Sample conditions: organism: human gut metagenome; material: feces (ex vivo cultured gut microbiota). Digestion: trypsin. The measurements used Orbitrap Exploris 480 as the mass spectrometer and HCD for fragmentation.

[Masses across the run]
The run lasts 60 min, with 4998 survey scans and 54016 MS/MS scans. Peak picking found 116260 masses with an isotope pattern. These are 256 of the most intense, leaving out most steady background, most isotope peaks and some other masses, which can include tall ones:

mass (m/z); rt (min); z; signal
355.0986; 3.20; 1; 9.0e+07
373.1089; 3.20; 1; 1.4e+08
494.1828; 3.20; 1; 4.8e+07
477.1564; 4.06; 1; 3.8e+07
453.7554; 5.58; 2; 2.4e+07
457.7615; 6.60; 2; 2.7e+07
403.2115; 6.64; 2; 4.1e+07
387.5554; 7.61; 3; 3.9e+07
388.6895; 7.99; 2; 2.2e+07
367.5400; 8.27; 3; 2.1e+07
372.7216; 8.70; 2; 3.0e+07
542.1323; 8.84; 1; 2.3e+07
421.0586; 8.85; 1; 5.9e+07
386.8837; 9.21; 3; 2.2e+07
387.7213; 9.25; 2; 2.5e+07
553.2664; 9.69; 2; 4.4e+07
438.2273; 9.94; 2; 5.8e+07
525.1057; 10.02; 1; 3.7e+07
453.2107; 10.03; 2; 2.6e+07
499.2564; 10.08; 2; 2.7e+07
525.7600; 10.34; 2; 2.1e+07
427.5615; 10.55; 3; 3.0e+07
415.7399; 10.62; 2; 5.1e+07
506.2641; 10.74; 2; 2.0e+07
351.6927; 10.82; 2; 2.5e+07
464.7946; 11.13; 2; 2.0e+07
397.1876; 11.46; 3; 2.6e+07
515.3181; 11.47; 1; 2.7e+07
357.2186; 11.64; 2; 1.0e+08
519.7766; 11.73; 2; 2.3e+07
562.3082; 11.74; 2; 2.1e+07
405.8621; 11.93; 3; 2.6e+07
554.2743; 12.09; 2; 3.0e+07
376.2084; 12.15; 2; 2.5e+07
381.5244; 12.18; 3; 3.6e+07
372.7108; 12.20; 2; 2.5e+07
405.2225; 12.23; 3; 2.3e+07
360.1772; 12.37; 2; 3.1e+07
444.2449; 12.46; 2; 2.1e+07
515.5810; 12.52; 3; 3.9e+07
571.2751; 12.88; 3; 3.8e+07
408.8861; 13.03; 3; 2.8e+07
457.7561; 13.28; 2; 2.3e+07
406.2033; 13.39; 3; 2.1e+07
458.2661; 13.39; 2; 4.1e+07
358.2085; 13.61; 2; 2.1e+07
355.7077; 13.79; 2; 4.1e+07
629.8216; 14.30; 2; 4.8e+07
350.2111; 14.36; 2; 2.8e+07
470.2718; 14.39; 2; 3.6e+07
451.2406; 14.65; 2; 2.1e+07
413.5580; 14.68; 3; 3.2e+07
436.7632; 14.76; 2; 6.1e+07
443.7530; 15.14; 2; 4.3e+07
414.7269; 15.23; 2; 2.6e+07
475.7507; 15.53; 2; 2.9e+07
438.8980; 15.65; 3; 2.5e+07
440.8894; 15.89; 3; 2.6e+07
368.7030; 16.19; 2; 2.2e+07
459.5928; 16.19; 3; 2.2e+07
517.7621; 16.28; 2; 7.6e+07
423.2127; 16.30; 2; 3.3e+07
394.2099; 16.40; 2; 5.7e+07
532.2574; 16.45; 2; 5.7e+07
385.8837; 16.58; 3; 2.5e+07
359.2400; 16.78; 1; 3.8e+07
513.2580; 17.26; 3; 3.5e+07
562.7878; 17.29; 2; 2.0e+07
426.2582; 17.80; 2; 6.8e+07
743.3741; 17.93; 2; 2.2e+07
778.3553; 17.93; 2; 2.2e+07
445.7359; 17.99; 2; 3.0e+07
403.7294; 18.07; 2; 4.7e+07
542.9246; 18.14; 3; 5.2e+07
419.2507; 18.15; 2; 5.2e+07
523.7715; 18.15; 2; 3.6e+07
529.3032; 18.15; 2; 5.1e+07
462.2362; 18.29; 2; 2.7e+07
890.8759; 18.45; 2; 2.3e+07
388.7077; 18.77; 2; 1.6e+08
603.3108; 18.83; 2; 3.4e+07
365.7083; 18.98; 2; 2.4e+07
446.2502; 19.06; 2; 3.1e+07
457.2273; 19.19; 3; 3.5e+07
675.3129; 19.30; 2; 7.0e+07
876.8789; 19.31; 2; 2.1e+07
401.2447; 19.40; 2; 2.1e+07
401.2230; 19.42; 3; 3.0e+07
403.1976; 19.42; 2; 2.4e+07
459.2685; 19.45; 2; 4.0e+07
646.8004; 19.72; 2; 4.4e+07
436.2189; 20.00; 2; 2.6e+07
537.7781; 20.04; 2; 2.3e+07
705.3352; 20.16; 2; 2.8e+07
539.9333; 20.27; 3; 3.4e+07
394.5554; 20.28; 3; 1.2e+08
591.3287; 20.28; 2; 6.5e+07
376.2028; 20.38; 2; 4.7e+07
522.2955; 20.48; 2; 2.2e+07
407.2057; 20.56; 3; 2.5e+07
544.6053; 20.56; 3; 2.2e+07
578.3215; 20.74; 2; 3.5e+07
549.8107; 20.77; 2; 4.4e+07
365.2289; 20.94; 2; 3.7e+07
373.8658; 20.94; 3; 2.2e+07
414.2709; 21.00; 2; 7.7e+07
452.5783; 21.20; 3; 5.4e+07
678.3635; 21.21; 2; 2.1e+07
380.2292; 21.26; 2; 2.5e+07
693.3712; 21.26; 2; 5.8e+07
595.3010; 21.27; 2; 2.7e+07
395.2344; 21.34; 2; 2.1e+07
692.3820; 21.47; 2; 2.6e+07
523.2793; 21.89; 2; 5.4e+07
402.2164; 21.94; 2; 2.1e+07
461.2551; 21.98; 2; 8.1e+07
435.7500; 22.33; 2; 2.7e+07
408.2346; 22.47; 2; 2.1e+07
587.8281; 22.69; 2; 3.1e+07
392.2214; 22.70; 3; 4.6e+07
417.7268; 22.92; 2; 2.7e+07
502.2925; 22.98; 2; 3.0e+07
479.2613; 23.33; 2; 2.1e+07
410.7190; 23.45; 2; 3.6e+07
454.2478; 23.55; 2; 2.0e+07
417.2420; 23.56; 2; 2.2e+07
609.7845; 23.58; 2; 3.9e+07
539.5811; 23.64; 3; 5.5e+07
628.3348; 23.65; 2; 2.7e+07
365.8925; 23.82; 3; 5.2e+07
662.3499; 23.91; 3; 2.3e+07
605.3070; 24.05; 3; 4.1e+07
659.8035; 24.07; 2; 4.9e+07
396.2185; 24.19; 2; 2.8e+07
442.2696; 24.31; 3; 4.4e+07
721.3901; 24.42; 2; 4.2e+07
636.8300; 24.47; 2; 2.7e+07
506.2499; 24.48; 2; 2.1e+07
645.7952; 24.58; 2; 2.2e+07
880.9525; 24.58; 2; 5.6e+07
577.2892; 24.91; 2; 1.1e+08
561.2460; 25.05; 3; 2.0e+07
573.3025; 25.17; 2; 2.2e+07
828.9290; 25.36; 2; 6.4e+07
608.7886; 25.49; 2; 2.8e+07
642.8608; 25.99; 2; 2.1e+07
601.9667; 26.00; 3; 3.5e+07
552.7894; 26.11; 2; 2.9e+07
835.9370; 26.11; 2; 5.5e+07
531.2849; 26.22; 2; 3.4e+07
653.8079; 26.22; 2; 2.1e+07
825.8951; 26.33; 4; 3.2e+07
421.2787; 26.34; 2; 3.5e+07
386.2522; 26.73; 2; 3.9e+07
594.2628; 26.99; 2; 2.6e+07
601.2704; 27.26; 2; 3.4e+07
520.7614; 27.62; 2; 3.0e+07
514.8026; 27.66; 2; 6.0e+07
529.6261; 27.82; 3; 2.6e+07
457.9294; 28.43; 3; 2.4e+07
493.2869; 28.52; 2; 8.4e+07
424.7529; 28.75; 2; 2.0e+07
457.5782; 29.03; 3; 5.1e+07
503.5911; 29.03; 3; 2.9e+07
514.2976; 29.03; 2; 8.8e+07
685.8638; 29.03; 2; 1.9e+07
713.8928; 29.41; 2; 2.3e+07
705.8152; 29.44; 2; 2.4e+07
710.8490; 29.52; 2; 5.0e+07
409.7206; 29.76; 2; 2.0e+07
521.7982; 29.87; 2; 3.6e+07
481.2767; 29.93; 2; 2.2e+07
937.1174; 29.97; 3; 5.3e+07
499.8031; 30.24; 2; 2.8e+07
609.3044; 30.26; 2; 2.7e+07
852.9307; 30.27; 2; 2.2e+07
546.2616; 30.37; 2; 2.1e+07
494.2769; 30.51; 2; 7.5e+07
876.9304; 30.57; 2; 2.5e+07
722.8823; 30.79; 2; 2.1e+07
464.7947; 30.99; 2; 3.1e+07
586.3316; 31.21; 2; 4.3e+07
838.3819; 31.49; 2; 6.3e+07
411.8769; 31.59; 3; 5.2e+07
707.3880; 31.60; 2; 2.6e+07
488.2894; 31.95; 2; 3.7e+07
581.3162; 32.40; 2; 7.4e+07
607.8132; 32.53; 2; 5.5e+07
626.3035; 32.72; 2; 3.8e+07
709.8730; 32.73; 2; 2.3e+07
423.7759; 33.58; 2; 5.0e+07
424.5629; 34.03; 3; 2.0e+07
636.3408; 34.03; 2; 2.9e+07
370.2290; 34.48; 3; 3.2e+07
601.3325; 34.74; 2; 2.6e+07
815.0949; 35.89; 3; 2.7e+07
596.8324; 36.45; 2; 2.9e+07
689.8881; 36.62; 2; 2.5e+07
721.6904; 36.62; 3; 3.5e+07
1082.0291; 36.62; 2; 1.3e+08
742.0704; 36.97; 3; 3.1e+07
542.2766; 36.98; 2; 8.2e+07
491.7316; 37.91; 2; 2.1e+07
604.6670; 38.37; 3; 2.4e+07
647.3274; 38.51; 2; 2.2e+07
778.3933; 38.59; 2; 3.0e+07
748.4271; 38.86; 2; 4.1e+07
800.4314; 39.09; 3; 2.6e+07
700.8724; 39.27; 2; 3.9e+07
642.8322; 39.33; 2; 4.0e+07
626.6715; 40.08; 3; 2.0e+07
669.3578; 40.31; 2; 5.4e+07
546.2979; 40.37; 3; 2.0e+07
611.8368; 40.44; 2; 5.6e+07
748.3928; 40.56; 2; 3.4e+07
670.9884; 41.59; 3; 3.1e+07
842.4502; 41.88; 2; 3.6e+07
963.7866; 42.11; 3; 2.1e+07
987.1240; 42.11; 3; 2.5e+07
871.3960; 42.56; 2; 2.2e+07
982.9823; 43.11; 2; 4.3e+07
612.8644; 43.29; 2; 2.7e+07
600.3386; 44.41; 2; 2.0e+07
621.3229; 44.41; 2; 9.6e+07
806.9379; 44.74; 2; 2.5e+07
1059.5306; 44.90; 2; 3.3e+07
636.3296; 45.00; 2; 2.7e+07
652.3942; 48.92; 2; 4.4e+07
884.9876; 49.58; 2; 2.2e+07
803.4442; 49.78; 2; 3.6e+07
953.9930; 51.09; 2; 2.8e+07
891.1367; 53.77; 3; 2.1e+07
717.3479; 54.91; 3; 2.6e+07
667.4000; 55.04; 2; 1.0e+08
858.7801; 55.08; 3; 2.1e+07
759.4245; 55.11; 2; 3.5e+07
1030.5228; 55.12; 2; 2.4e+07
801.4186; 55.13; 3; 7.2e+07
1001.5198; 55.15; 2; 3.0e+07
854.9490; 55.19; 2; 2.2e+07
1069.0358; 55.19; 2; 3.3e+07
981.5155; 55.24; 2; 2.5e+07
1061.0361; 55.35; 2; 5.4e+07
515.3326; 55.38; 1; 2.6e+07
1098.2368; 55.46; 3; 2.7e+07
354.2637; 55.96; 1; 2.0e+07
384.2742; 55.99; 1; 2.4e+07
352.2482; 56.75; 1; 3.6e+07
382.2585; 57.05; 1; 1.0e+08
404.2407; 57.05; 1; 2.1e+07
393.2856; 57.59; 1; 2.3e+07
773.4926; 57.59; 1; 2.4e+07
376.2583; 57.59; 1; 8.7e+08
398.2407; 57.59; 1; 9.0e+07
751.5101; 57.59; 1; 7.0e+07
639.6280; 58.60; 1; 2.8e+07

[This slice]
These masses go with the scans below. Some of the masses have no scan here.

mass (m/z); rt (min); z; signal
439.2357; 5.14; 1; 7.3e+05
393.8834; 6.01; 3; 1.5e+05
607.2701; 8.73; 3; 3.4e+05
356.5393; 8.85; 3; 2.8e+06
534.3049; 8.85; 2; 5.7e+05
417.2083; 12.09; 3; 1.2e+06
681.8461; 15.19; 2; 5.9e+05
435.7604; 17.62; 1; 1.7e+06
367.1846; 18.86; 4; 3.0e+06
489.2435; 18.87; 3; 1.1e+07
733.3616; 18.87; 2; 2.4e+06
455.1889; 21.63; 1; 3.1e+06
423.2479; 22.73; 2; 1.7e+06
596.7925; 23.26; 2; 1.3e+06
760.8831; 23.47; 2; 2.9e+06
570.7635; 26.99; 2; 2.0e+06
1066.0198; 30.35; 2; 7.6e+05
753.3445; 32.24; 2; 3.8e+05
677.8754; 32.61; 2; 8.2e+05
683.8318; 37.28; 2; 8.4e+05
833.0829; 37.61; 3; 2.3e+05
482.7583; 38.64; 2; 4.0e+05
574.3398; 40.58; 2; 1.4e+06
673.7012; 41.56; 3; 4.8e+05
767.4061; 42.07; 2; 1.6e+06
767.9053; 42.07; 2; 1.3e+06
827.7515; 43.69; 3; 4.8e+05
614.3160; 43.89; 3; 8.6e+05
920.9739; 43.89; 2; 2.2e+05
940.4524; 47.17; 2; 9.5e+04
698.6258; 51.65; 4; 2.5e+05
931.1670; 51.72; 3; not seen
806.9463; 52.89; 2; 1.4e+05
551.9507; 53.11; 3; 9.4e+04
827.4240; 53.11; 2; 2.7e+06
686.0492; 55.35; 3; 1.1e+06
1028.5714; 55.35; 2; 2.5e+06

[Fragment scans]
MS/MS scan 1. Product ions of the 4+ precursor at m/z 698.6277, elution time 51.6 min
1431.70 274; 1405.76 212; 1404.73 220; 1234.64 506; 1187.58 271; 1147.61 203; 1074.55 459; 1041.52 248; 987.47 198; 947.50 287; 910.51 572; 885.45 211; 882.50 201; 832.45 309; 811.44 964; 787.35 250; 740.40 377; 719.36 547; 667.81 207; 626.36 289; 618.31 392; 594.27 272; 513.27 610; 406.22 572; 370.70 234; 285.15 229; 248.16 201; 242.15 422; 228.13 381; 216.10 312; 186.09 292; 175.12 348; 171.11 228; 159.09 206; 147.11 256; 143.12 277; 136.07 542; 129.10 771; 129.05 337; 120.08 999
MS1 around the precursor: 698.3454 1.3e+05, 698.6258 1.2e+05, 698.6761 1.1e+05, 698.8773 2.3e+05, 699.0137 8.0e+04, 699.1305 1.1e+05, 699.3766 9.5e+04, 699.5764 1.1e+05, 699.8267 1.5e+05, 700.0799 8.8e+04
Marked peaks: 147.11 y1 | 248.16 y2 | 947.50 y8 | 1147.61 y10 | 1234.64 y11 | 513.27 b4 | 626.36 b5 | 740.40 b6 | 370.70 b6^2 | 811.44 b7 | 406.22 b7^2 | 910.51 b8 | 129.10 y1-H2O | 1074.55 y20-H2O^2 | 143.12 int(AV-CO) | 171.11 int(AV) | 186.09 int(NA) | 228.13 int(IN) | 242.15 int(QI) | 285.15 int(NAV) | 136.07 imm(Y)
Possible identities: {"RIDQINAVLNSYGISSIEEAEKITK": 0.90}

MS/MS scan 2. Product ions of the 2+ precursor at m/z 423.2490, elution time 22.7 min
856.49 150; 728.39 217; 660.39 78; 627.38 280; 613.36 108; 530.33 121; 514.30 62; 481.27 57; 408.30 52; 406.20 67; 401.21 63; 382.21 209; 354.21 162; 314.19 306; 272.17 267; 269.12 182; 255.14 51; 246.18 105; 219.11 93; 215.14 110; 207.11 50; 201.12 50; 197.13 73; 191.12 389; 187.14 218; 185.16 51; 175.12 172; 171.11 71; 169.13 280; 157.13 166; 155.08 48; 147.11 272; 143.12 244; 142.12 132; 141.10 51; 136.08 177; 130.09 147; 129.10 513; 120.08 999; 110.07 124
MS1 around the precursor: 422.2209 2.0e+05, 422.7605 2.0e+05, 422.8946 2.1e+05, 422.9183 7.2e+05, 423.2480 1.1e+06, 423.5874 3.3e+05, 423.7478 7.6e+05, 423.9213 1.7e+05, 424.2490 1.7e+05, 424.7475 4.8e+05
Marked peaks: 147.11 y1 | 246.18 y2 | 530.33 y5 | 627.38 y6 | 314.19 y6^2 | 219.11 b2 | 129.10 y1-H2O | 130.09 y1-NH3 | 191.12 a2 | 269.12 int(PGN) | 382.21 int(PGNI) | 481.27 int(PGNIV) | 120.08 imm(F)
Possible identities: {"FAPGNIVK": 0.98}

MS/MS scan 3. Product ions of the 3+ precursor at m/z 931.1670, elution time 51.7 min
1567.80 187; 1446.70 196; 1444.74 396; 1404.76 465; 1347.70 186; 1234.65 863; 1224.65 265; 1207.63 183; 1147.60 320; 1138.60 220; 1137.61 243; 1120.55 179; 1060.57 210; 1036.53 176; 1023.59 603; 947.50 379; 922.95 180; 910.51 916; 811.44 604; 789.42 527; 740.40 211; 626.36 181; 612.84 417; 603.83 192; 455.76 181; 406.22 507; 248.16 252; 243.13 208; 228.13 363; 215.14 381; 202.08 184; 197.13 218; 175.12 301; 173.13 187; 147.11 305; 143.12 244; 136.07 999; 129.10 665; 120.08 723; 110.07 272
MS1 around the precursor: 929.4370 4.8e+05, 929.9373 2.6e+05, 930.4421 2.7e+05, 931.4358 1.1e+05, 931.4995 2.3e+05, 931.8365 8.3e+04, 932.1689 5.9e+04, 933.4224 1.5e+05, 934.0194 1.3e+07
The same neutral mass as scan 1, at another charge and at about the same time. Recurring here: that scan's b7, b7^2, b8, y1, y2, y8, y10 and y11.
Marked peaks: 147.11 y1 | 248.16 y2 | 947.50 y8 | 1060.57 y9 | 1147.60 y10 | 1234.65 y11 | 1404.76 y13 | 1567.80 y14 | 626.36 b5 | 740.40 b6 | 811.44 b7 | 406.22 b7^2 | 910.51 b8 | 455.76 b8^2 | 1023.59 b9 | 1137.61 b10 | 1224.65 b11 | 612.84 b11^2 | 1444.74 b13 | 129.10 y1-H2O | 1207.63 b11-NH3 | 603.83 b11-H2O^2 | 197.13 int(IT-H2O) | 202.08 int(NS) | 215.14 int(IT) | 228.13 int(IN) | 243.13 int(IE) | 136.07 imm(Y)
Possible identities: {"RIDQINAVLNSYGISSIEEAEKITK": 0.99}

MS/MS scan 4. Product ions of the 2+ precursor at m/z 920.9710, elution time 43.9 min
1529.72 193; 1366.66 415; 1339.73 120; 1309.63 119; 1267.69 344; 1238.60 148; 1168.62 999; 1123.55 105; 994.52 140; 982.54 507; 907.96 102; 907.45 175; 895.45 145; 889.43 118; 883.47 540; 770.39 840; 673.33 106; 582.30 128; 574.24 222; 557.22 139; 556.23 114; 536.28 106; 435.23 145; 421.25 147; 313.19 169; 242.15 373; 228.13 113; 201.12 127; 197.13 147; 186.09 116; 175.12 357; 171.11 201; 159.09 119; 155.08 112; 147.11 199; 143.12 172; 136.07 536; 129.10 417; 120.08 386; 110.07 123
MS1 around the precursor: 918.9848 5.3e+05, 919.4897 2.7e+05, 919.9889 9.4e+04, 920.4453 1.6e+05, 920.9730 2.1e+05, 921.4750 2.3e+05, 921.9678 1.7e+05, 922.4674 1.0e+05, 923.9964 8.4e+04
Marked peaks: 175.12 y1 | 421.25 y3 | 536.28 y4 | 673.33 y5 | 770.39 y6 | 883.47 y7 | 982.54 y8 | 1267.69 y10 | 574.24 b6 | 155.08 b2-H2O | 556.23 b6-H2O | 557.22 b6-NH3 | 143.12 int(AV-CO) | 171.11 int(AV) | 186.09 int(NA) | 110.07 imm(H) | 120.08 imm(F) | 159.09 imm(W)
Possible identities: {"ATSENAVWVLPHDFVR": 0.99}

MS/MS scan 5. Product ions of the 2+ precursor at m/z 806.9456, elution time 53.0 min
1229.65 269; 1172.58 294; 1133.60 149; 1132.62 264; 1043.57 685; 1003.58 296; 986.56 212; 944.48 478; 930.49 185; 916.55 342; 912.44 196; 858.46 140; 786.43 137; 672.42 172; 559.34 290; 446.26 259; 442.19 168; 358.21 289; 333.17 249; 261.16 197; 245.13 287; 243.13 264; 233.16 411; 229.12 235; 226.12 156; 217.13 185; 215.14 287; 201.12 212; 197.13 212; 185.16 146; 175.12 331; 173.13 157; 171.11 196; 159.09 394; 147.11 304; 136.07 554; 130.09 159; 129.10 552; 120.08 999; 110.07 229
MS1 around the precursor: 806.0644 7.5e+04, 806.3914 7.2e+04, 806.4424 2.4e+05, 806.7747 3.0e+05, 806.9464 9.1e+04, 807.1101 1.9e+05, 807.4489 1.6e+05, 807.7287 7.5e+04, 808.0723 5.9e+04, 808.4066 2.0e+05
Marked peaks: 175.12 y1 | 786.43 y7 | 986.56 y9 | 1043.57 y10 | 1229.65 y11 | 171.11 b2 | 159.09 imm(W)
Possible identities: {"IGVNWGSLDQALLAR": 0.90}

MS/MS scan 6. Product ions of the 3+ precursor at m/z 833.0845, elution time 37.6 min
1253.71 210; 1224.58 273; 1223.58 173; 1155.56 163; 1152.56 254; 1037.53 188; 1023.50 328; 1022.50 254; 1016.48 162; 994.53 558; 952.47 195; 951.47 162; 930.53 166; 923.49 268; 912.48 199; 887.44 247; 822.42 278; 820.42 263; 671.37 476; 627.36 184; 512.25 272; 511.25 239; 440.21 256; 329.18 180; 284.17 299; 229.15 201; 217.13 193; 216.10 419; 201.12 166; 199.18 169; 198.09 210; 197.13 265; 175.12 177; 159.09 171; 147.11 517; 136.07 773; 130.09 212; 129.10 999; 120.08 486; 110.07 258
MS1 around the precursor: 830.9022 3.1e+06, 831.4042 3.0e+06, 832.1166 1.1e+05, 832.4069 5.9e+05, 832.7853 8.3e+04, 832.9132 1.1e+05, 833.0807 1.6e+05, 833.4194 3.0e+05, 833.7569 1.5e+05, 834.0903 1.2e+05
Marked peaks: 147.11 y1 | 671.37 y6 | 887.44 y8 | 1016.48 y9 | 923.49 b8 | 994.53 b9 | 129.10 y1-H2O | 130.09 y1-NH3 | 201.12 y2-NH3 | 329.18 y3-H2O | 930.53 b9-CH4SO | 199.18 a2 | 440.21 int(DPVQ) | 110.07 imm(H) | 120.08 imm(F)
Possible identities: {"ILLHM(ox)IDAAPFNEETDPVQEAK": 0.90}

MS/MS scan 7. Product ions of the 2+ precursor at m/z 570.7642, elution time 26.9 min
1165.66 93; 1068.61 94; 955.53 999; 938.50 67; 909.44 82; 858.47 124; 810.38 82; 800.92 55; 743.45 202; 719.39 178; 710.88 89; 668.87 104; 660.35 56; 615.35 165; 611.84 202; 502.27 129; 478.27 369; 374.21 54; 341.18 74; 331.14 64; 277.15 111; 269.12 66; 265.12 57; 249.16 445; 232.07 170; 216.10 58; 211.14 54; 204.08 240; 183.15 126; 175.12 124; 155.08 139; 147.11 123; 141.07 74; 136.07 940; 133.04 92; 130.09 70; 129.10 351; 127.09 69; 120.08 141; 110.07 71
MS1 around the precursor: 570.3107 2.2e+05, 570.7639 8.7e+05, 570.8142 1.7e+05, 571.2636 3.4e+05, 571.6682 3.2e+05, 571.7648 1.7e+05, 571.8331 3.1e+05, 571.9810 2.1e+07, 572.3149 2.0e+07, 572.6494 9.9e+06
Marked peaks: 147.11 y1 | 810.38 y7 | 909.44 y8 | 232.07 b2 | 331.14 b3 | 129.10 y1-H2O | 130.09 y1-NH3 | 133.04 a1 | 204.08 a2 | 120.08 imm(F)
Possible identities: {"C(cam)AVEMANFAK": 0.90}

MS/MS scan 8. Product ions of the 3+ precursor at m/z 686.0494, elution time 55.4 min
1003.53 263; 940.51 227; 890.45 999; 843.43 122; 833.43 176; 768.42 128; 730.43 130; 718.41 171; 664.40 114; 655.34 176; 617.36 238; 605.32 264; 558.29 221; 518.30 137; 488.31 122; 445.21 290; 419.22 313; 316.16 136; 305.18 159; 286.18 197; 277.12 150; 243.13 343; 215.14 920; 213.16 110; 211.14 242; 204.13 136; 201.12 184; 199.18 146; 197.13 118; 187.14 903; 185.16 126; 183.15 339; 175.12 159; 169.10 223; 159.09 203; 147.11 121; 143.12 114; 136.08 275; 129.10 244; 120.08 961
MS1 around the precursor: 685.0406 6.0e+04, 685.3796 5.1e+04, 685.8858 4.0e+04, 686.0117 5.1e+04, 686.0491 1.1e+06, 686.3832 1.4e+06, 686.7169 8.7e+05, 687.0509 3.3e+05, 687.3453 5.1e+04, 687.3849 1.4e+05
Marked peaks: 147.11 y1 | 204.13 y2 | 305.18 y3 | 419.22 y4 | 518.30 y5 | 605.32 y6 | 718.41 y7 | 833.43 y8 | 890.45 y9 | 1003.53 y10 | 215.14 b2 | 286.18 b3 | 664.40 b7 | 940.51 b9 | 129.10 y1-H2O | 197.13 b2-H2O | 187.14 a2 | 169.10 int(AP) | 183.15 int(PL-CO) | 201.12 int(LS) | 211.14 int(PL) | 243.13 int(EL) | 277.12 int(FE) | 316.16 int(PAF) | 445.21 int(PAFE) | 558.29 int(PAFEL) | 655.34 int(PLPAFE) | 120.08 imm(F)
Possible identities: {"TLAPLPAFELIGDLSVNTGK": 0.99}

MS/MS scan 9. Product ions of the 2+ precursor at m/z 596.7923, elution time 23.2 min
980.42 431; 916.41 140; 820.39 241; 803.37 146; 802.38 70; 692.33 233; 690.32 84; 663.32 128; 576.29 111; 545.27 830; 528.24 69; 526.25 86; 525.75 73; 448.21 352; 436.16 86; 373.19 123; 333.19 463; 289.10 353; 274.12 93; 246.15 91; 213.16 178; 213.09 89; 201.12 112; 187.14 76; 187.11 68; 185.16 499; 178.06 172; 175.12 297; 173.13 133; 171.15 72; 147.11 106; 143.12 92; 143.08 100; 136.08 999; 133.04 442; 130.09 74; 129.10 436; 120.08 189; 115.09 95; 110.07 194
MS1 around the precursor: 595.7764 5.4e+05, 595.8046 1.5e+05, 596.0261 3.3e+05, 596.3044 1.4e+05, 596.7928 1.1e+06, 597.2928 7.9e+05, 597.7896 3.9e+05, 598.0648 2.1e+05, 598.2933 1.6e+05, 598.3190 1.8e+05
Marked peaks: 175.12 y1 | 333.19 y3 | 448.21 y4 | 545.27 y5 | 692.33 y6 | 820.39 y7 | 980.42 y8 | 213.16 b2 | 373.19 b3 | 528.24 y5-NH3 | 802.38 y7-H2O | 803.37 y7-NH3 | 185.16 a2 | 213.09 int(PN(deam)) | 274.12 int(LC(cam)) | 289.10 int(C(cam)Q) | 436.16 int(C(cam)QF) | 120.08 imm(F) | 133.04 imm(C(cam))
Possible identities: {"VLC(cam)QFPN(deam)GTR": 0.98}

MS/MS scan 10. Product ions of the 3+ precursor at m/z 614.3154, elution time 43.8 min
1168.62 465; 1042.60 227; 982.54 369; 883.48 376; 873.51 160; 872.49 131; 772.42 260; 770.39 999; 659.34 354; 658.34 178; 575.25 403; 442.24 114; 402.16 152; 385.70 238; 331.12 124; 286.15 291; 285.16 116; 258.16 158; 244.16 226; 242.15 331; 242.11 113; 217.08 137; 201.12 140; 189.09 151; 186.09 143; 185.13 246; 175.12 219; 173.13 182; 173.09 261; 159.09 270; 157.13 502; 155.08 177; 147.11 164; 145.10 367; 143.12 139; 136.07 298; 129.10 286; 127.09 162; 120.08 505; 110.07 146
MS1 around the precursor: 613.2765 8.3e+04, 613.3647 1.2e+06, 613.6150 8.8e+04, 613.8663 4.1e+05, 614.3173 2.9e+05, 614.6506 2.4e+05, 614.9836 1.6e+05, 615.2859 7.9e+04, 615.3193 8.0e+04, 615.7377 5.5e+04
Same neutral mass as scan 4, in a different charge state and at about the same time. Shared peaks include that scan's y1, y6, y7 and y8.
Marked peaks: 175.12 y1 | 770.39 y6 | 385.70 y6^2 | 883.48 y7 | 442.24 y7^2 | 982.54 y8 | 1168.62 y9 | 173.09 b2 | 155.08 b2-H2O | 242.11 b3-H2O | 145.10 a2 | 186.09 int(NA) | 189.09 int(TS) | 217.08 int(SE) | 258.16 int(VW-CO) | 285.16 int(NAV) | 286.15 int(VW) | 331.12 int(SEN) | 402.16 int(SENA) | 110.07 imm(H) | 120.08 imm(F) | 159.09 imm(W)
Possible identities: {"ATSENAVWVLPHDFVR": 0.90}

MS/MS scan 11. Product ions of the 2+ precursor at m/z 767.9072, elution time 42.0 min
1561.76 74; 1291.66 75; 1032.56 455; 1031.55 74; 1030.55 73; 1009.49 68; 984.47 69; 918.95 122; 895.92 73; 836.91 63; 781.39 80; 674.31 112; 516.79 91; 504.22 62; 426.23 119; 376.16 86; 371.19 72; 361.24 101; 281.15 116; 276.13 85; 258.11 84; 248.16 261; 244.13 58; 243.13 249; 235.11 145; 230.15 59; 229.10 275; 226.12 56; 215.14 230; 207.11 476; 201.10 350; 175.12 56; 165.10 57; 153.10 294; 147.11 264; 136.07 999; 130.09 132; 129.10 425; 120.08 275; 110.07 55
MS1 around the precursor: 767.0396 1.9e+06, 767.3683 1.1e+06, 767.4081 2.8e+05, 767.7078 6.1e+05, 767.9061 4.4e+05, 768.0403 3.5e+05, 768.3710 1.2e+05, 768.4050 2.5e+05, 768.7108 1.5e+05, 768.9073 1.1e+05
Marked peaks: 147.11 y1 | 1032.56 y9 | 516.79 y9^2 | 1291.66 y12 | 243.13 b2 | 371.19 b4 | 129.10 y1-H2O | 130.09 y1-NH3 | 215.14 a2 | 258.11 int(EAG) | 674.31 int(PESFNV) | 120.08 imm(F)
Possible identities: {"IEAGMPESFNVLVK at M+1": 0.80}

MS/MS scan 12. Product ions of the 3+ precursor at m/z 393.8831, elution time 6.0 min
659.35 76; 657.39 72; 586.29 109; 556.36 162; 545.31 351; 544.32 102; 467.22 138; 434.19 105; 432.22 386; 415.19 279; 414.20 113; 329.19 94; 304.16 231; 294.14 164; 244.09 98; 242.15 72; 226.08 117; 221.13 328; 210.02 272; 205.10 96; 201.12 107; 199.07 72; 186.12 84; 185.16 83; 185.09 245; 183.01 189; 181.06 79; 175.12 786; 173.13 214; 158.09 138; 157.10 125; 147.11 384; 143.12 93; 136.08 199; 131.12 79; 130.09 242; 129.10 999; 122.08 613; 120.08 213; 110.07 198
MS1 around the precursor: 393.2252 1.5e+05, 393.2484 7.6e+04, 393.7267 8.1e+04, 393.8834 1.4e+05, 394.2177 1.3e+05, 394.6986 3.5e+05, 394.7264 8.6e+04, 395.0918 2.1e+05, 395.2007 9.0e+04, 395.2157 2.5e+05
Marked peaks: -
Possible identities: unidentified

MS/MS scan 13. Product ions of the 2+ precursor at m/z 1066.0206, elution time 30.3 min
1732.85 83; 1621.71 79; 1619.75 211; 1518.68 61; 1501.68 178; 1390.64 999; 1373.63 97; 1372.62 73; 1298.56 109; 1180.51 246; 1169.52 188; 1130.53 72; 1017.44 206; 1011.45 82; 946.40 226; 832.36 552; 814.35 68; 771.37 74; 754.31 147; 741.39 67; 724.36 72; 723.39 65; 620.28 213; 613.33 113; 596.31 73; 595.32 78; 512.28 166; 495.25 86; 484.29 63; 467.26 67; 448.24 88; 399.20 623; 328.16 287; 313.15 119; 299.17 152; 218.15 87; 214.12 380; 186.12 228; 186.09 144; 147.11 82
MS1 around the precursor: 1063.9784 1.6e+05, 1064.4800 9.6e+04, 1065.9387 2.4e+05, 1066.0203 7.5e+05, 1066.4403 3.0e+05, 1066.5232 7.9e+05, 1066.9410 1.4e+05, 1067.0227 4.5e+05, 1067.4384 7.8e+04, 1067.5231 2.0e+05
Marked peaks: 147.11 y1 | 448.24 y4 | 620.28 y6 | 832.36 y8 | 946.40 y9 | 1017.44 y10 | 1180.51 y11 | 1390.64 y13 | 1619.75 y15 | 214.12 b2 | 328.16 b3 | 399.20 b4 | 512.28 b5 | 613.33 b6 | 741.39 b7 | 814.35 y8-H2O | 1372.62 y13-H2O | 1501.68 y14-NH3 | 495.25 b5-NH3 | 595.32 b6-H2O | 596.31 b6-NH3 | 724.36 b7-NH3 | 186.12 a2 | 484.29 a5 | 186.09 int(NA) | 299.17 int(NAL) | 1373.63 y13-H2O+i
Possible identities: {"NVNALTQPIYANPDGDEATK": 0.99}

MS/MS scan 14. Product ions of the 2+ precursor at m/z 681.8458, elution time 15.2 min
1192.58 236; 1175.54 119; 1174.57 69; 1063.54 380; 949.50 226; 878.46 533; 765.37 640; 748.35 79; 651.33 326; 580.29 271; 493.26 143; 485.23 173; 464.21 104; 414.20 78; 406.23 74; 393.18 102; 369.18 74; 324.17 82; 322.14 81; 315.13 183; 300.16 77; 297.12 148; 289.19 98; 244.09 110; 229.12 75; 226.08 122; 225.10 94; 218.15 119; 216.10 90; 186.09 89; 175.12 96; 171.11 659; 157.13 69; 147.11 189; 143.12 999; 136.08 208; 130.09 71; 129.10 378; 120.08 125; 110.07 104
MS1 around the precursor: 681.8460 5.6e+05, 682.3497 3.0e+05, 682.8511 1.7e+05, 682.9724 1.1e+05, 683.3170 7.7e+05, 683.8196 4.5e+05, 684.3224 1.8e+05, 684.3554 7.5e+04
Marked peaks: -
Possible identities: unassigned

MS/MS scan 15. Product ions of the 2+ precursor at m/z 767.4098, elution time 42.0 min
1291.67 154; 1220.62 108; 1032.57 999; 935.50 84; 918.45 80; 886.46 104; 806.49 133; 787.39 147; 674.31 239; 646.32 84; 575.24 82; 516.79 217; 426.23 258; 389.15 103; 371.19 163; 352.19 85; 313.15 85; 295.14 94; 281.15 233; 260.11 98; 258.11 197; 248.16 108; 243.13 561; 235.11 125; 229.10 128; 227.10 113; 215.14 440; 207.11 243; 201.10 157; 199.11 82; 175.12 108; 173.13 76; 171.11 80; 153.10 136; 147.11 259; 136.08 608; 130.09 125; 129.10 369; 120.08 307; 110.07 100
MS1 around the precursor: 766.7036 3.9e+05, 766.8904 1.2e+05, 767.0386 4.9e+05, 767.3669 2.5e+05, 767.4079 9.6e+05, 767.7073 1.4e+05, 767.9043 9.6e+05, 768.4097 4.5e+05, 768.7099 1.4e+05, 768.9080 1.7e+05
Marked peaks: 147.11 y1 | 1032.57 y9 | 516.79 y9^2 | 1220.62 y11 | 1291.67 y12 | 243.13 b2 | 371.19 b4 | 129.10 y1-H2O | 130.09 y1-NH3 | 215.14 a2 | 199.11 int(PE-CO) | 201.10 int(MP-CO) | 207.11 int(SF-CO) | 227.10 int(PE) | 229.10 int(MP) | 235.11 int(SF) | 258.11 int(EAG) | 260.11 int(AGM) | 389.15 int(EAGM) | 575.24 int(PESFN) | 674.31 int(PESFNV) | 120.08 imm(F)
Possible identities: {"IEAGMPESFNVLVK": 0.90}

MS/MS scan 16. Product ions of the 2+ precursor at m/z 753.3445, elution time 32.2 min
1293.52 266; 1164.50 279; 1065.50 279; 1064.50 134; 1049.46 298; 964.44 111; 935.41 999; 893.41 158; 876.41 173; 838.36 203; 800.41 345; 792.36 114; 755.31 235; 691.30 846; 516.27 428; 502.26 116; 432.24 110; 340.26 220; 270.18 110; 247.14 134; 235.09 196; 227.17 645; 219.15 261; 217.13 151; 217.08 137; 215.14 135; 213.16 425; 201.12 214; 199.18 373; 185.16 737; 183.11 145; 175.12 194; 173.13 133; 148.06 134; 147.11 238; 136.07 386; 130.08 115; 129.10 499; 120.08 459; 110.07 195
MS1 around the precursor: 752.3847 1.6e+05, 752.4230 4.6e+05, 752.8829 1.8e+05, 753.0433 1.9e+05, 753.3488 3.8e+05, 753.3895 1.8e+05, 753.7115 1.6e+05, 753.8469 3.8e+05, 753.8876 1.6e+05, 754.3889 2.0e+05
Marked peaks: 175.12 y1 | 691.30 y6 | 838.36 y7 | 935.41 y8 | 1049.46 y9 | 1293.52 y11 | 213.16 b2 | 185.16 a2 | 120.08 imm(F)
Possible identities: {"IVEDNPFPAC(cam)MGR": 0.99}

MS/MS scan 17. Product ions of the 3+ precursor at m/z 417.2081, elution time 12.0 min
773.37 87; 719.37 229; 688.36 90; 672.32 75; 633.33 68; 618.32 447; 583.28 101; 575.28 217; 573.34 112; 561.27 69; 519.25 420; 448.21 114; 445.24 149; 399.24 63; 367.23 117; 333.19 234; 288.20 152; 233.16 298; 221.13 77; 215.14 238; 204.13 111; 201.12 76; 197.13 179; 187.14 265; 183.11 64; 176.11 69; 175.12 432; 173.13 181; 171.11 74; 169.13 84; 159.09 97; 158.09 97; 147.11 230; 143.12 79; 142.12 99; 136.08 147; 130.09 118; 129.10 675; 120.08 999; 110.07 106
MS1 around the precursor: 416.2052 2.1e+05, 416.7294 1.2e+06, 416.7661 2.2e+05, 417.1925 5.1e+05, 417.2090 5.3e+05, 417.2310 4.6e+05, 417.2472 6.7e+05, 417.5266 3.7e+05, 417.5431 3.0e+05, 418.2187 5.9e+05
Marked peaks: 175.12 y1 | 288.20 y2 | 672.32 y5 | 773.37 y6 | 158.09 y1-NH3 | 561.27 b6-NH3 | 110.07 imm(H) | 120.08 imm(F)
Possible identities: {"KSGGFTC(cam)SHLR": 0.90}

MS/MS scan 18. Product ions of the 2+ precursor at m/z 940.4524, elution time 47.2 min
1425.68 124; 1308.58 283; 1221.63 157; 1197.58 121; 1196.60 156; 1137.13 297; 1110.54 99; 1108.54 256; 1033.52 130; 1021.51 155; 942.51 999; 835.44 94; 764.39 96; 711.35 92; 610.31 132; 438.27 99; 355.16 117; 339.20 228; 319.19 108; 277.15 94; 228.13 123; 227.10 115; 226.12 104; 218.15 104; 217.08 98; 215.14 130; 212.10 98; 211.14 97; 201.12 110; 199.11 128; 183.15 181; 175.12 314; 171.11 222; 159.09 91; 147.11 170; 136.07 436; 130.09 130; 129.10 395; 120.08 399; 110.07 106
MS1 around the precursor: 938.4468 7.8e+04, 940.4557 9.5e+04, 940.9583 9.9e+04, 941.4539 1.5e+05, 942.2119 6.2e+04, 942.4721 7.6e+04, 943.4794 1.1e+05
Marked peaks: 175.12 y1 | 764.39 y8 | 835.44 y9 | 1021.51 y10 | 1108.54 y11 | 1221.63 y12 | 217.08 b2 | 228.13 int(GGL) | 120.08 imm(F) | 159.09 imm(W)
Possible identities: {"TDAEGNALSWASAGGLGFR": 0.90}

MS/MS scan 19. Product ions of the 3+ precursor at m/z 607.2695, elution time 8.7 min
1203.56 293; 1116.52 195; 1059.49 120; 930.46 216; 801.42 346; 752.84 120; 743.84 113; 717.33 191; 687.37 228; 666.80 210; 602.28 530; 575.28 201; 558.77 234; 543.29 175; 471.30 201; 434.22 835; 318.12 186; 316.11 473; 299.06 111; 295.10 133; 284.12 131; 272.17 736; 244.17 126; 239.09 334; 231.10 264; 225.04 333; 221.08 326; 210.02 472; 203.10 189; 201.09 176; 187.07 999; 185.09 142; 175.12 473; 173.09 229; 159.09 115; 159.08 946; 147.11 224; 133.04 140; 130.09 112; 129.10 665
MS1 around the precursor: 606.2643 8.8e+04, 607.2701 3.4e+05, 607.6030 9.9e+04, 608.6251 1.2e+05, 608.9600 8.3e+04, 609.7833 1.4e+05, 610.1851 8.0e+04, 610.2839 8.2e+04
Marked peaks: 175.12 y1 | 272.17 y2 | 471.30 y4 | 687.37 y6 | 801.42 y7 | 930.46 y8 | 1059.49 y9 | 1116.52 y10 | 558.77 y10^2 | 1203.56 y11 | 602.28 y11^2 | 666.80 y12^2 | 717.33 y13^2 | 752.84 y14^2 | 187.07 b2 | 316.11 b3 | 743.84 y14-H2O^2 | 159.08 a2 | 173.09 int(AT) | 201.09 int(AE) | 203.10 int(TE-CO) | 231.10 int(TE)
Possible identities: {"DAEATESGEENSEAKPR": 0.99}

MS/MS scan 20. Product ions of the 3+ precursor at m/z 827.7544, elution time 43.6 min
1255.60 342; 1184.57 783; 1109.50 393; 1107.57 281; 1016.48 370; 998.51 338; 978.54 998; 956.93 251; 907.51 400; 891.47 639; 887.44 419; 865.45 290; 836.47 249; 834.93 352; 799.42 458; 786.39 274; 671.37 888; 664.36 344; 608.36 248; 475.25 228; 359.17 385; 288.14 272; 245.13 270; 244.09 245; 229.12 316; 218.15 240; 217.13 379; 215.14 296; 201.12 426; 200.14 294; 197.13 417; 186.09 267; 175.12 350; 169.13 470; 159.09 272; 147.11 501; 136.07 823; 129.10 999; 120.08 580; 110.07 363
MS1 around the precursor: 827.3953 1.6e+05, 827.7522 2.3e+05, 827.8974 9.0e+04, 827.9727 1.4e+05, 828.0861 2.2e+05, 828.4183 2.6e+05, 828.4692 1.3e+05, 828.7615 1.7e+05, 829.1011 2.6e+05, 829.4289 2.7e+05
Relative to scan 6, the neutral mass is about 15.99 Da lighter. The peaks in common include that scan's y1, y6, y8 and y9. Moved by the same mass: scan 6's b8 to 907.51, b9 to 978.54.
Marked peaks: 147.11 y1 | 218.15 y2 | 475.25 y4 | 671.37 y6 | 786.39 y7 | 887.44 y8 | 1016.48 y9 | 1184.57 y21^2 | 608.36 b5 | 836.47 b7 | 907.51 b8 | 978.54 b9 | 129.10 y1-H2O | 200.14 y2-H2O | 201.12 y2-NH3 | 169.13 int(PV-CO) | 197.13 int(PV) | 229.12 int(ID) | 244.09 int(NE) | 245.13 int(MI) | 359.17 int(PFN) | 110.07 imm(H) | 120.08 imm(F)
Possible identities: {"ILLHMIDAAPFNEETDPVQEAK": 0.90}

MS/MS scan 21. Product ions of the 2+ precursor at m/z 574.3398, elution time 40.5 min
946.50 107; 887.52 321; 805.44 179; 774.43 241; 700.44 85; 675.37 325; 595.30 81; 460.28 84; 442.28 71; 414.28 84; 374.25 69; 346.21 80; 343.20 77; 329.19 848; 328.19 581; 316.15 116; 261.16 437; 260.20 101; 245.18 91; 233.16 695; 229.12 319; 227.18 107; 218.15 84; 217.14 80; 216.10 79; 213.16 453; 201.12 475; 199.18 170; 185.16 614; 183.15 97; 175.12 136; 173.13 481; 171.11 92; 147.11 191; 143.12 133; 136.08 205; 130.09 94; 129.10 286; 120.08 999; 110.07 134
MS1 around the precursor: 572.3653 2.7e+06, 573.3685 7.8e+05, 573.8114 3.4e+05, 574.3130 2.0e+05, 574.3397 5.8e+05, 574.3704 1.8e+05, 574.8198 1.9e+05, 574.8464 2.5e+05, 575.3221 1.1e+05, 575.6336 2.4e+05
Marked peaks: 147.11 y1 | 218.15 y2 | 460.28 y4 | 675.37 y6 | 774.43 y7 | 887.52 y8 | 261.16 b2 | 374.25 b3 | 129.10 y1-H2O | 130.09 y1-NH3 | 201.12 y2-NH3 | 233.16 a2 | 185.16 int(LV-CO) | 199.18 int(LL-CO) | 213.16 int(LV) | 216.10 int(SQ) | 227.18 int(LL) | 120.08 imm(F)
Possible identities: {"FLLVSQLEAK": 0.99}

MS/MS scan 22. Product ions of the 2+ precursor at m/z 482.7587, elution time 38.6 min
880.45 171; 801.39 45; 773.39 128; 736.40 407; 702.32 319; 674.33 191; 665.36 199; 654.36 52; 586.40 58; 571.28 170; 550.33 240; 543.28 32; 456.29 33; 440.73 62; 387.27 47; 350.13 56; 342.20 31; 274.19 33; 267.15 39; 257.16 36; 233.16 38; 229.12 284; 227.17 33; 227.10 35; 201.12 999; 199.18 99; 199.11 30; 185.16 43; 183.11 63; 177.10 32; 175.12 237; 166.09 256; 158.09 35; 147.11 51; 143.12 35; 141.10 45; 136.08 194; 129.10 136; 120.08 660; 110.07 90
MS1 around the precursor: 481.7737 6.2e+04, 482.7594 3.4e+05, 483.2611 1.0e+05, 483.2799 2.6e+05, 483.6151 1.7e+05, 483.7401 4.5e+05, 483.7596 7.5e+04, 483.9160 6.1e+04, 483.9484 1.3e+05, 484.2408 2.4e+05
Marked peaks: 175.12 y1 | 274.19 y2 | 387.27 y3 | 550.33 y4 | 665.36 y5 | 736.40 y6 | 229.12 b2 | 158.09 y1-NH3 | 257.16 y2-NH3 | 201.12 a2 | 350.13 int(ADY) | 136.08 imm(Y)
Possible identities: {"DLADYLVR": 0.99}

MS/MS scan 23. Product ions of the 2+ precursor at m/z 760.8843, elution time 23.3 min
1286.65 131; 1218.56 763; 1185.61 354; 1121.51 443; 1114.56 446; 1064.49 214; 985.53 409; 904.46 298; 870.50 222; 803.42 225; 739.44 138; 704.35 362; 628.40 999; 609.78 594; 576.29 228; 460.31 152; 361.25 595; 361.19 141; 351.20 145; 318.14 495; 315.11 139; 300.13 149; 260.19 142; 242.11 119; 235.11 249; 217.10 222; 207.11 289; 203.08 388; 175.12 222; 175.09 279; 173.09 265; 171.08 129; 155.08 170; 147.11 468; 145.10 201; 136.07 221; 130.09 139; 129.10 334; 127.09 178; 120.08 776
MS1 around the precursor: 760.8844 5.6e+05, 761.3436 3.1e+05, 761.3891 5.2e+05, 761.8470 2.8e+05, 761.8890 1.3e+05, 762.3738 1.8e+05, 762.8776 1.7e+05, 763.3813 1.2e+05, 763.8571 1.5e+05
Marked peaks: 147.11 y1 | 260.19 y2 | 361.25 y3 | 460.31 y4 | 628.40 y6 | 870.50 y8 | 985.53 y9 | 1114.56 y10 | 1185.61 y11 | 1286.65 y12 | 235.11 b2 | 129.10 y1-H2O | 130.09 y1-NH3 | 217.10 b2-H2O | 318.14 b3-H2O | 207.11 a2 | 145.10 int(TA-CO) | 155.08 int(TA-H2O) | 173.09 int(TA) | 120.08 imm(F)
Possible identities: {"FSTAEDNQPAVTIK": 0.99}

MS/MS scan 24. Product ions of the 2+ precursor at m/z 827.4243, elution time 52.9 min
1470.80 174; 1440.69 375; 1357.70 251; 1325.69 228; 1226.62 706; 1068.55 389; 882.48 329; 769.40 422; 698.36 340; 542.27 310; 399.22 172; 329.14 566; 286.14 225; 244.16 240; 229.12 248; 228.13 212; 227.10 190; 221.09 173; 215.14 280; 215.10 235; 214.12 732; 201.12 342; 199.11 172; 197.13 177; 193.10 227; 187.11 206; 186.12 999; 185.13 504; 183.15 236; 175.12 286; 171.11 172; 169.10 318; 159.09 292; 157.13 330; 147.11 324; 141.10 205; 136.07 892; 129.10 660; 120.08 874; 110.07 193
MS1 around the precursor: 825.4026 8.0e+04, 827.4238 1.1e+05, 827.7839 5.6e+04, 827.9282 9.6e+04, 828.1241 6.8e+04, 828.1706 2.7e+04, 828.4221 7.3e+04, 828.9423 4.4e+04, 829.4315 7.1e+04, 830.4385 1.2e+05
Marked peaks: 542.27 y4 | 698.36 y6 | 769.40 y7 | 882.48 y8 | 1068.55 y9 | 1226.62 y11 | 1325.69 y12 | 214.12 b2 | 329.14 b3 | 186.12 a2 | 157.13 int(IA-CO) | 185.13 int(IA) | 187.11 int(VD-CO) | 193.10 int(GY-CO) | 215.10 int(VD) | 221.09 int(GY) | 228.13 int(AGV) | 120.08 imm(F) | 136.07 imm(Y) | 159.09 imm(W)
Possible identities: {"NVDVGTWIAGVGYRF": 0.99}

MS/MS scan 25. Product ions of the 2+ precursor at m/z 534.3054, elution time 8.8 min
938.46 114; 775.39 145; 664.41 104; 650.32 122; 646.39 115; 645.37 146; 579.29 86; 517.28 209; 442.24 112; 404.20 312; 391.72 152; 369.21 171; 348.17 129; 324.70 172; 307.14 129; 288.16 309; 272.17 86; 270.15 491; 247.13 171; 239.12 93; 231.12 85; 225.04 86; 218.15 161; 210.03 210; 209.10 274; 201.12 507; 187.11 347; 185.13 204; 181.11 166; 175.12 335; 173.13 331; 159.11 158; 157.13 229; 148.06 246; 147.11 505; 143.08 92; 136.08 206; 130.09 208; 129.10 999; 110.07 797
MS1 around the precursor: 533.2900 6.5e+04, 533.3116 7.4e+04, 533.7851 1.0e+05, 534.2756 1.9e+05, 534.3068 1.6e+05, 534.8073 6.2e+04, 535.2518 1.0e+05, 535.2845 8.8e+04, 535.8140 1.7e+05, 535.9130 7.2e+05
Marked peaks: 147.11 y1 | 307.14 y2 | 404.20 y3 | 517.28 y4 | 645.37 y5 | 391.72 y6^2 | 442.24 y7^2 | 185.13 b2 | 664.41 b6 | 129.10 y1-H2O | 130.09 y1-NH3 | 157.13 a2 | 110.07 imm(H)
Possible identities: {"LATHKLPC(cam)K": 0.99}

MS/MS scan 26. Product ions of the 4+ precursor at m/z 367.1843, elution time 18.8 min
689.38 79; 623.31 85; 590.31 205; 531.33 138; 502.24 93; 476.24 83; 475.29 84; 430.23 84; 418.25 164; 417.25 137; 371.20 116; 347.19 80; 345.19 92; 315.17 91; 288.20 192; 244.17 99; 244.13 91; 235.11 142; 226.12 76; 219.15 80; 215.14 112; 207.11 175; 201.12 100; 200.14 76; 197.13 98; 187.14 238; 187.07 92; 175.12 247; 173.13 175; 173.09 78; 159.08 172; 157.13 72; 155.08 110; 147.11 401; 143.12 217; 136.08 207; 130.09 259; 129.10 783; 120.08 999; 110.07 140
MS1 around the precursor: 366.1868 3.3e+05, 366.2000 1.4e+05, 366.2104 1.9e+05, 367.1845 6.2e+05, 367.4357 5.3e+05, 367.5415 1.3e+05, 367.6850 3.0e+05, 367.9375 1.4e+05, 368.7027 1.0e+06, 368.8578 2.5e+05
Marked peaks: 147.11 y1 | 347.19 y3 | 475.29 y4 | 590.31 y5 | 689.38 y6 | 345.19 y6^2 | 200.14 b2 | 315.17 b3 | 129.10 y1-H2O | 130.09 y1-NH3 | 120.08 imm(F)
Possible identities: {"AKDFEDAVDKAEK": 0.99}

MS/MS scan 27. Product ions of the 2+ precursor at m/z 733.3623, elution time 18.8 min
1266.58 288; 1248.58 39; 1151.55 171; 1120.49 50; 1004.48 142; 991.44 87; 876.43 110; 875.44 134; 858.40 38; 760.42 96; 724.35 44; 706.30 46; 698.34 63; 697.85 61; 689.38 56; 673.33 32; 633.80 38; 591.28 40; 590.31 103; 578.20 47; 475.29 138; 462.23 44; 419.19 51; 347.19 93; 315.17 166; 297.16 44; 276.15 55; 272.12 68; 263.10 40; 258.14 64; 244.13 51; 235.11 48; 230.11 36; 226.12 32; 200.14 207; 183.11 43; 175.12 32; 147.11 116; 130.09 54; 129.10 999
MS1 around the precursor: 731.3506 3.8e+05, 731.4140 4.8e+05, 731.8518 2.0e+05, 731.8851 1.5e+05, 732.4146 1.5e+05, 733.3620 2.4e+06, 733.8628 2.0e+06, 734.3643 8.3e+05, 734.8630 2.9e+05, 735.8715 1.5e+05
The same neutral mass as scan 26, in a different charge state and at about the same time. Shared peaks include that scan's b2, b3, y1, y3, y4, y5 and y6.
Marked peaks: 147.11 y1 | 276.15 y2 | 347.19 y3 | 475.29 y4 | 590.31 y5 | 689.38 y6 | 760.42 y7 | 875.44 y8 | 1004.48 y9 | 1151.55 y10 | 1266.58 y11 | 633.80 y11^2 | 697.85 y12^2 | 200.14 b2 | 315.17 b3 | 462.23 b4 | 706.30 b6 | 991.44 b9 | 129.10 y1-H2O | 130.09 y1-NH3 | 258.14 y2-H2O | 1248.58 y11-H2O | 183.11 b2-NH3 | 297.16 b3-H2O | 858.40 b8-H2O | 724.35 precursor-H2O^2 | 235.11 int(DF-CO) | 244.13 int(KD) | 263.10 int(DF) | 698.34 y12^2+i
Possible identities: {"AKDFEDAVDKAEK": 0.99}

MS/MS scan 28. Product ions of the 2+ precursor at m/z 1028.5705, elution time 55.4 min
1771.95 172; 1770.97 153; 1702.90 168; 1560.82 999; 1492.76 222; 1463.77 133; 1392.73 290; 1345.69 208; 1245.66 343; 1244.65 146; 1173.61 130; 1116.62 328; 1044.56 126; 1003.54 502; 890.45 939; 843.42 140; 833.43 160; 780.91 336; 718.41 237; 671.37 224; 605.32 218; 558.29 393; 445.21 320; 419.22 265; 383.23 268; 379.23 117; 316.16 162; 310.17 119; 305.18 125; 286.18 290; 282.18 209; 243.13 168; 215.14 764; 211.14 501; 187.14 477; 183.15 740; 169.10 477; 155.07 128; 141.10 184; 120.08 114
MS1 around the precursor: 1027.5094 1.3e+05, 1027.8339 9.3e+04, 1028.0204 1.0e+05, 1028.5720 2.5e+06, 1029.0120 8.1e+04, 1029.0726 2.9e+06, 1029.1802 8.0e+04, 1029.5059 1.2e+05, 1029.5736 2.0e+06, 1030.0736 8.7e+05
Same neutral mass as scan 8, at another charge and at about the same time. Recurring here: scan 8's b3, y3, y4, y6, y7, y8, y9 and y10.
Marked peaks: 305.18 y3 | 419.22 y4 | 605.32 y6 | 718.41 y7 | 833.43 y8 | 890.45 y9 | 1003.54 y10 | 1116.62 y11 | 1245.66 y12 | 1392.73 y13 | 1463.77 y14 | 1560.82 y15 | 780.91 y15^2 | 215.14 b2 | 286.18 b3 | 383.23 b4 | 187.14 a2 | 141.10 int(AP-CO) | 169.10 int(AP) | 183.15 int(PL-CO) | 211.14 int(PL) | 243.13 int(EL) | 282.18 int(LAP) | 316.16 int(PAF) | 379.23 int(APLP) | 445.21 int(PAFE) | 558.29 int(PAFEL) | 671.37 int(PAFELI) | 120.08 imm(F)
Possible identities: {"TLAPLPAFELIGDLSVNTGK": 0.99}

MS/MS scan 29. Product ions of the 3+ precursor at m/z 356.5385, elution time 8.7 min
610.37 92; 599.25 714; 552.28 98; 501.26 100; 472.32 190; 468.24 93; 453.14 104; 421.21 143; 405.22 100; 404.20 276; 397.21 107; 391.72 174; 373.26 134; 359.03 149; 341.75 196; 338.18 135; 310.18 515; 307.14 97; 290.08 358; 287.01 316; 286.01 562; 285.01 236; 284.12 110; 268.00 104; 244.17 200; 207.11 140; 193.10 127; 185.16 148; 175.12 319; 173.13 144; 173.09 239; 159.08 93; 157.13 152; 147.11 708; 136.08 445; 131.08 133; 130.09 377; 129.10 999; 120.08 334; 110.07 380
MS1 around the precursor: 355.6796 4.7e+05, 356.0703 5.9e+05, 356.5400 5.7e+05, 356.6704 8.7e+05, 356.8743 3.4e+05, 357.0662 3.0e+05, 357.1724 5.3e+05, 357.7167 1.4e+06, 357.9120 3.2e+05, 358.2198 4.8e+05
Same neutral mass as scan 25, at another charge and at about the same time. The peaks in common include scan 25's y1, y2, y3 and y6^2.
Marked peaks: 147.11 y1 | 307.14 y2 | 404.20 y3 | 391.72 y6^2 | 129.10 y1-H2O | 130.09 y1-NH3 | 405.22 b4-H2O | 157.13 a2 | 110.07 imm(H)
Possible identities: {"LATHKLPC(cam)K": 0.99}

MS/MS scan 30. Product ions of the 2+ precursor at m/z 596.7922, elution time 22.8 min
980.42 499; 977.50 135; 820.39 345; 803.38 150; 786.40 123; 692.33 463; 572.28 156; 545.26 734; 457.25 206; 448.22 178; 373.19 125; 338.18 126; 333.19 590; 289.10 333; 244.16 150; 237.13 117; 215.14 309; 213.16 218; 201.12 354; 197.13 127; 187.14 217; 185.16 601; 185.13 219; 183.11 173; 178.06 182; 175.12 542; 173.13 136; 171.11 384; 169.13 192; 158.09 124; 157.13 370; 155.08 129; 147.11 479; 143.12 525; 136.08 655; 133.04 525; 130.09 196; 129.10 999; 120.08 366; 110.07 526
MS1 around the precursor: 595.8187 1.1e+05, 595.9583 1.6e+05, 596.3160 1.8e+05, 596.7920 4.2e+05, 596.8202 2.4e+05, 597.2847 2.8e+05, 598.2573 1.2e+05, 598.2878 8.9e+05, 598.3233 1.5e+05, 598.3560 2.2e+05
The same precursor as scan 9 and at about the same time. The peaks in common include that scan's b3, y1, y3, y4, y5, y6, y7 and y8.
Marked peaks: 175.12 y1 | 333.19 y3 | 448.22 y4 | 545.26 y5 | 692.33 y6 | 820.39 y7 | 980.42 y8 | 213.16 b2 | 373.19 b3 | 158.09 y1-NH3 | 185.16 a2 | 120.08 imm(F) | 133.04 imm(C(cam))
Possible identities: {"VLC(cam)QFPN(deam)GTR": 0.99}

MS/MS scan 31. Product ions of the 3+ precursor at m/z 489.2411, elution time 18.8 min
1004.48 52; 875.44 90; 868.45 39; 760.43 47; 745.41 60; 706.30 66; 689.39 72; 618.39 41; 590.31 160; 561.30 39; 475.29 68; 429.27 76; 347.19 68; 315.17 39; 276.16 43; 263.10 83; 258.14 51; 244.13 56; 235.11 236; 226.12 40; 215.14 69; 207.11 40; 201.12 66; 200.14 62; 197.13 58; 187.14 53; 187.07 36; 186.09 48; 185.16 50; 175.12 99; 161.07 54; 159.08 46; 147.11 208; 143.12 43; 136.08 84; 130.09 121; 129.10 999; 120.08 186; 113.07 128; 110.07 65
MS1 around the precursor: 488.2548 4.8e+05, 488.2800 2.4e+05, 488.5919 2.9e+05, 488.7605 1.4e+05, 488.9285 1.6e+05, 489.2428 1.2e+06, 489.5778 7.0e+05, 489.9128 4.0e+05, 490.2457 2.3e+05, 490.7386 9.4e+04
Same neutral mass as scan 26, at another charge and at about the same time. The peaks in common include that scan's b2, b3, y1, y3, y4, y5 and y6.
Marked peaks: 147.11 y1 | 276.16 y2 | 347.19 y3 | 475.29 y4 | 590.31 y5 | 689.39 y6 | 875.44 y8 | 1004.48 y9 | 200.14 b2 | 315.17 b3 | 706.30 b6 | 129.10 y1-H2O | 130.09 y1-NH3 | 258.14 y2-H2O | 120.08 imm(F)
Possible identities: {"AKDFEDAVDKAEK": 0.99}

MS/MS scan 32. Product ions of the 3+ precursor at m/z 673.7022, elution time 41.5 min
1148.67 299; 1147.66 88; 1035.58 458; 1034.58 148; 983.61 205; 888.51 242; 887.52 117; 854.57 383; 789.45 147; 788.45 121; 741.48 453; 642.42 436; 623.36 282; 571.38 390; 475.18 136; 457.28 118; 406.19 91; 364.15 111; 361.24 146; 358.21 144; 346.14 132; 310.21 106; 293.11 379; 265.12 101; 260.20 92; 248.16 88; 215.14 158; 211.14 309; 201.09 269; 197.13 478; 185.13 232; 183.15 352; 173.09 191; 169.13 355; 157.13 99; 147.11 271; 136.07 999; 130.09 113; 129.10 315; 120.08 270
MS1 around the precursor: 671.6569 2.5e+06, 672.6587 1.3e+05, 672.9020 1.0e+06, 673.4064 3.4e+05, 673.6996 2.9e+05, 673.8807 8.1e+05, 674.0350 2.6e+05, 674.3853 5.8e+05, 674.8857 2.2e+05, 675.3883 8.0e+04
Marked peaks: 147.11 y1 | 185.13 b2 | 129.10 y1-H2O | 130.09 y1-NH3 | 157.13 a2 | 310.21 int(PVI) | 120.08 imm(F) | 136.07 imm(Y)
Possible identities: {"LAVPVINDTPDYKFEIGK": 0.60}
Another precursor seems to contribute: EAYELVAPILTK, 2+, precursor 673.88. Ions: 201.09 b2 | 248.16 y2 | 361.24 y3 | 364.15 b3 | 571.38 y5 | 642.42 y6 | 741.48 y7 | 854.57 y8 | 983.61 y9

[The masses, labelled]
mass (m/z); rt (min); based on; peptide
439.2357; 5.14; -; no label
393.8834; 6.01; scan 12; no label
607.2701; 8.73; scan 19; DAEATESGEENSEAKPR
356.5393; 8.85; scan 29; LATHKLPC(cam)K
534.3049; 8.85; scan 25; LATHKLPC(cam)K
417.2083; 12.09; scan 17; KSGGFTC(cam)SHLR
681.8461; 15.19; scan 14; no label
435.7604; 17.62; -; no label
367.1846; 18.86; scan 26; AKDFEDAVDKAEK
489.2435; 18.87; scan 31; AKDFEDAVDKAEK
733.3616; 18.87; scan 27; AKDFEDAVDKAEK
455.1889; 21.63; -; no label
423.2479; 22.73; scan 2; FAPGNIVK
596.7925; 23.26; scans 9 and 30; VLC(cam)QFPN(deam)GTR
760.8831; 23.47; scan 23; FSTAEDNQPAVTIK
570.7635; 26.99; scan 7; C(cam)AVEMANFAK
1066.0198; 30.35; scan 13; NVNALTQPIYANPDGDEATK
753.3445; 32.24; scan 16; IVEDNPFPAC(cam)MGR
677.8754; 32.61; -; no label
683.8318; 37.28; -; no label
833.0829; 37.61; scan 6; ILLHM(ox)IDAAPFNEETDPVQEAK
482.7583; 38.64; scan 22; DLADYLVR
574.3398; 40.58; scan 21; FLLVSQLEAK
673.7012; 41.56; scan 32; LAVPVINDTPDYKFEIGK (uncertain)
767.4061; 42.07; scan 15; IEAGMPESFNVLVK
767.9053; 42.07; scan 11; IEAGMPESFNVLVK at M+1 (uncertain)
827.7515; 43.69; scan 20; ILLHMIDAAPFNEETDPVQEAK
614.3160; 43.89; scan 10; ATSENAVWVLPHDFVR
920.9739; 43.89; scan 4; ATSENAVWVLPHDFVR
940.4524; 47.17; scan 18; TDAEGNALSWASAGGLGFR
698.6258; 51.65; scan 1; RIDQINAVLNSYGISSIEEAEKITK
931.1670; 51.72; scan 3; RIDQINAVLNSYGISSIEEAEKITK
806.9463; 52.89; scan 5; IGVNWGSLDQALLAR
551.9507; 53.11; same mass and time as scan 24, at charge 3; NVDVGTWIAGVGYRF
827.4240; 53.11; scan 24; NVDVGTWIAGVGYRF
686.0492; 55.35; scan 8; TLAPLPAFELIGDLSVNTGK
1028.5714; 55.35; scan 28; TLAPLPAFELIGDLSVNTGK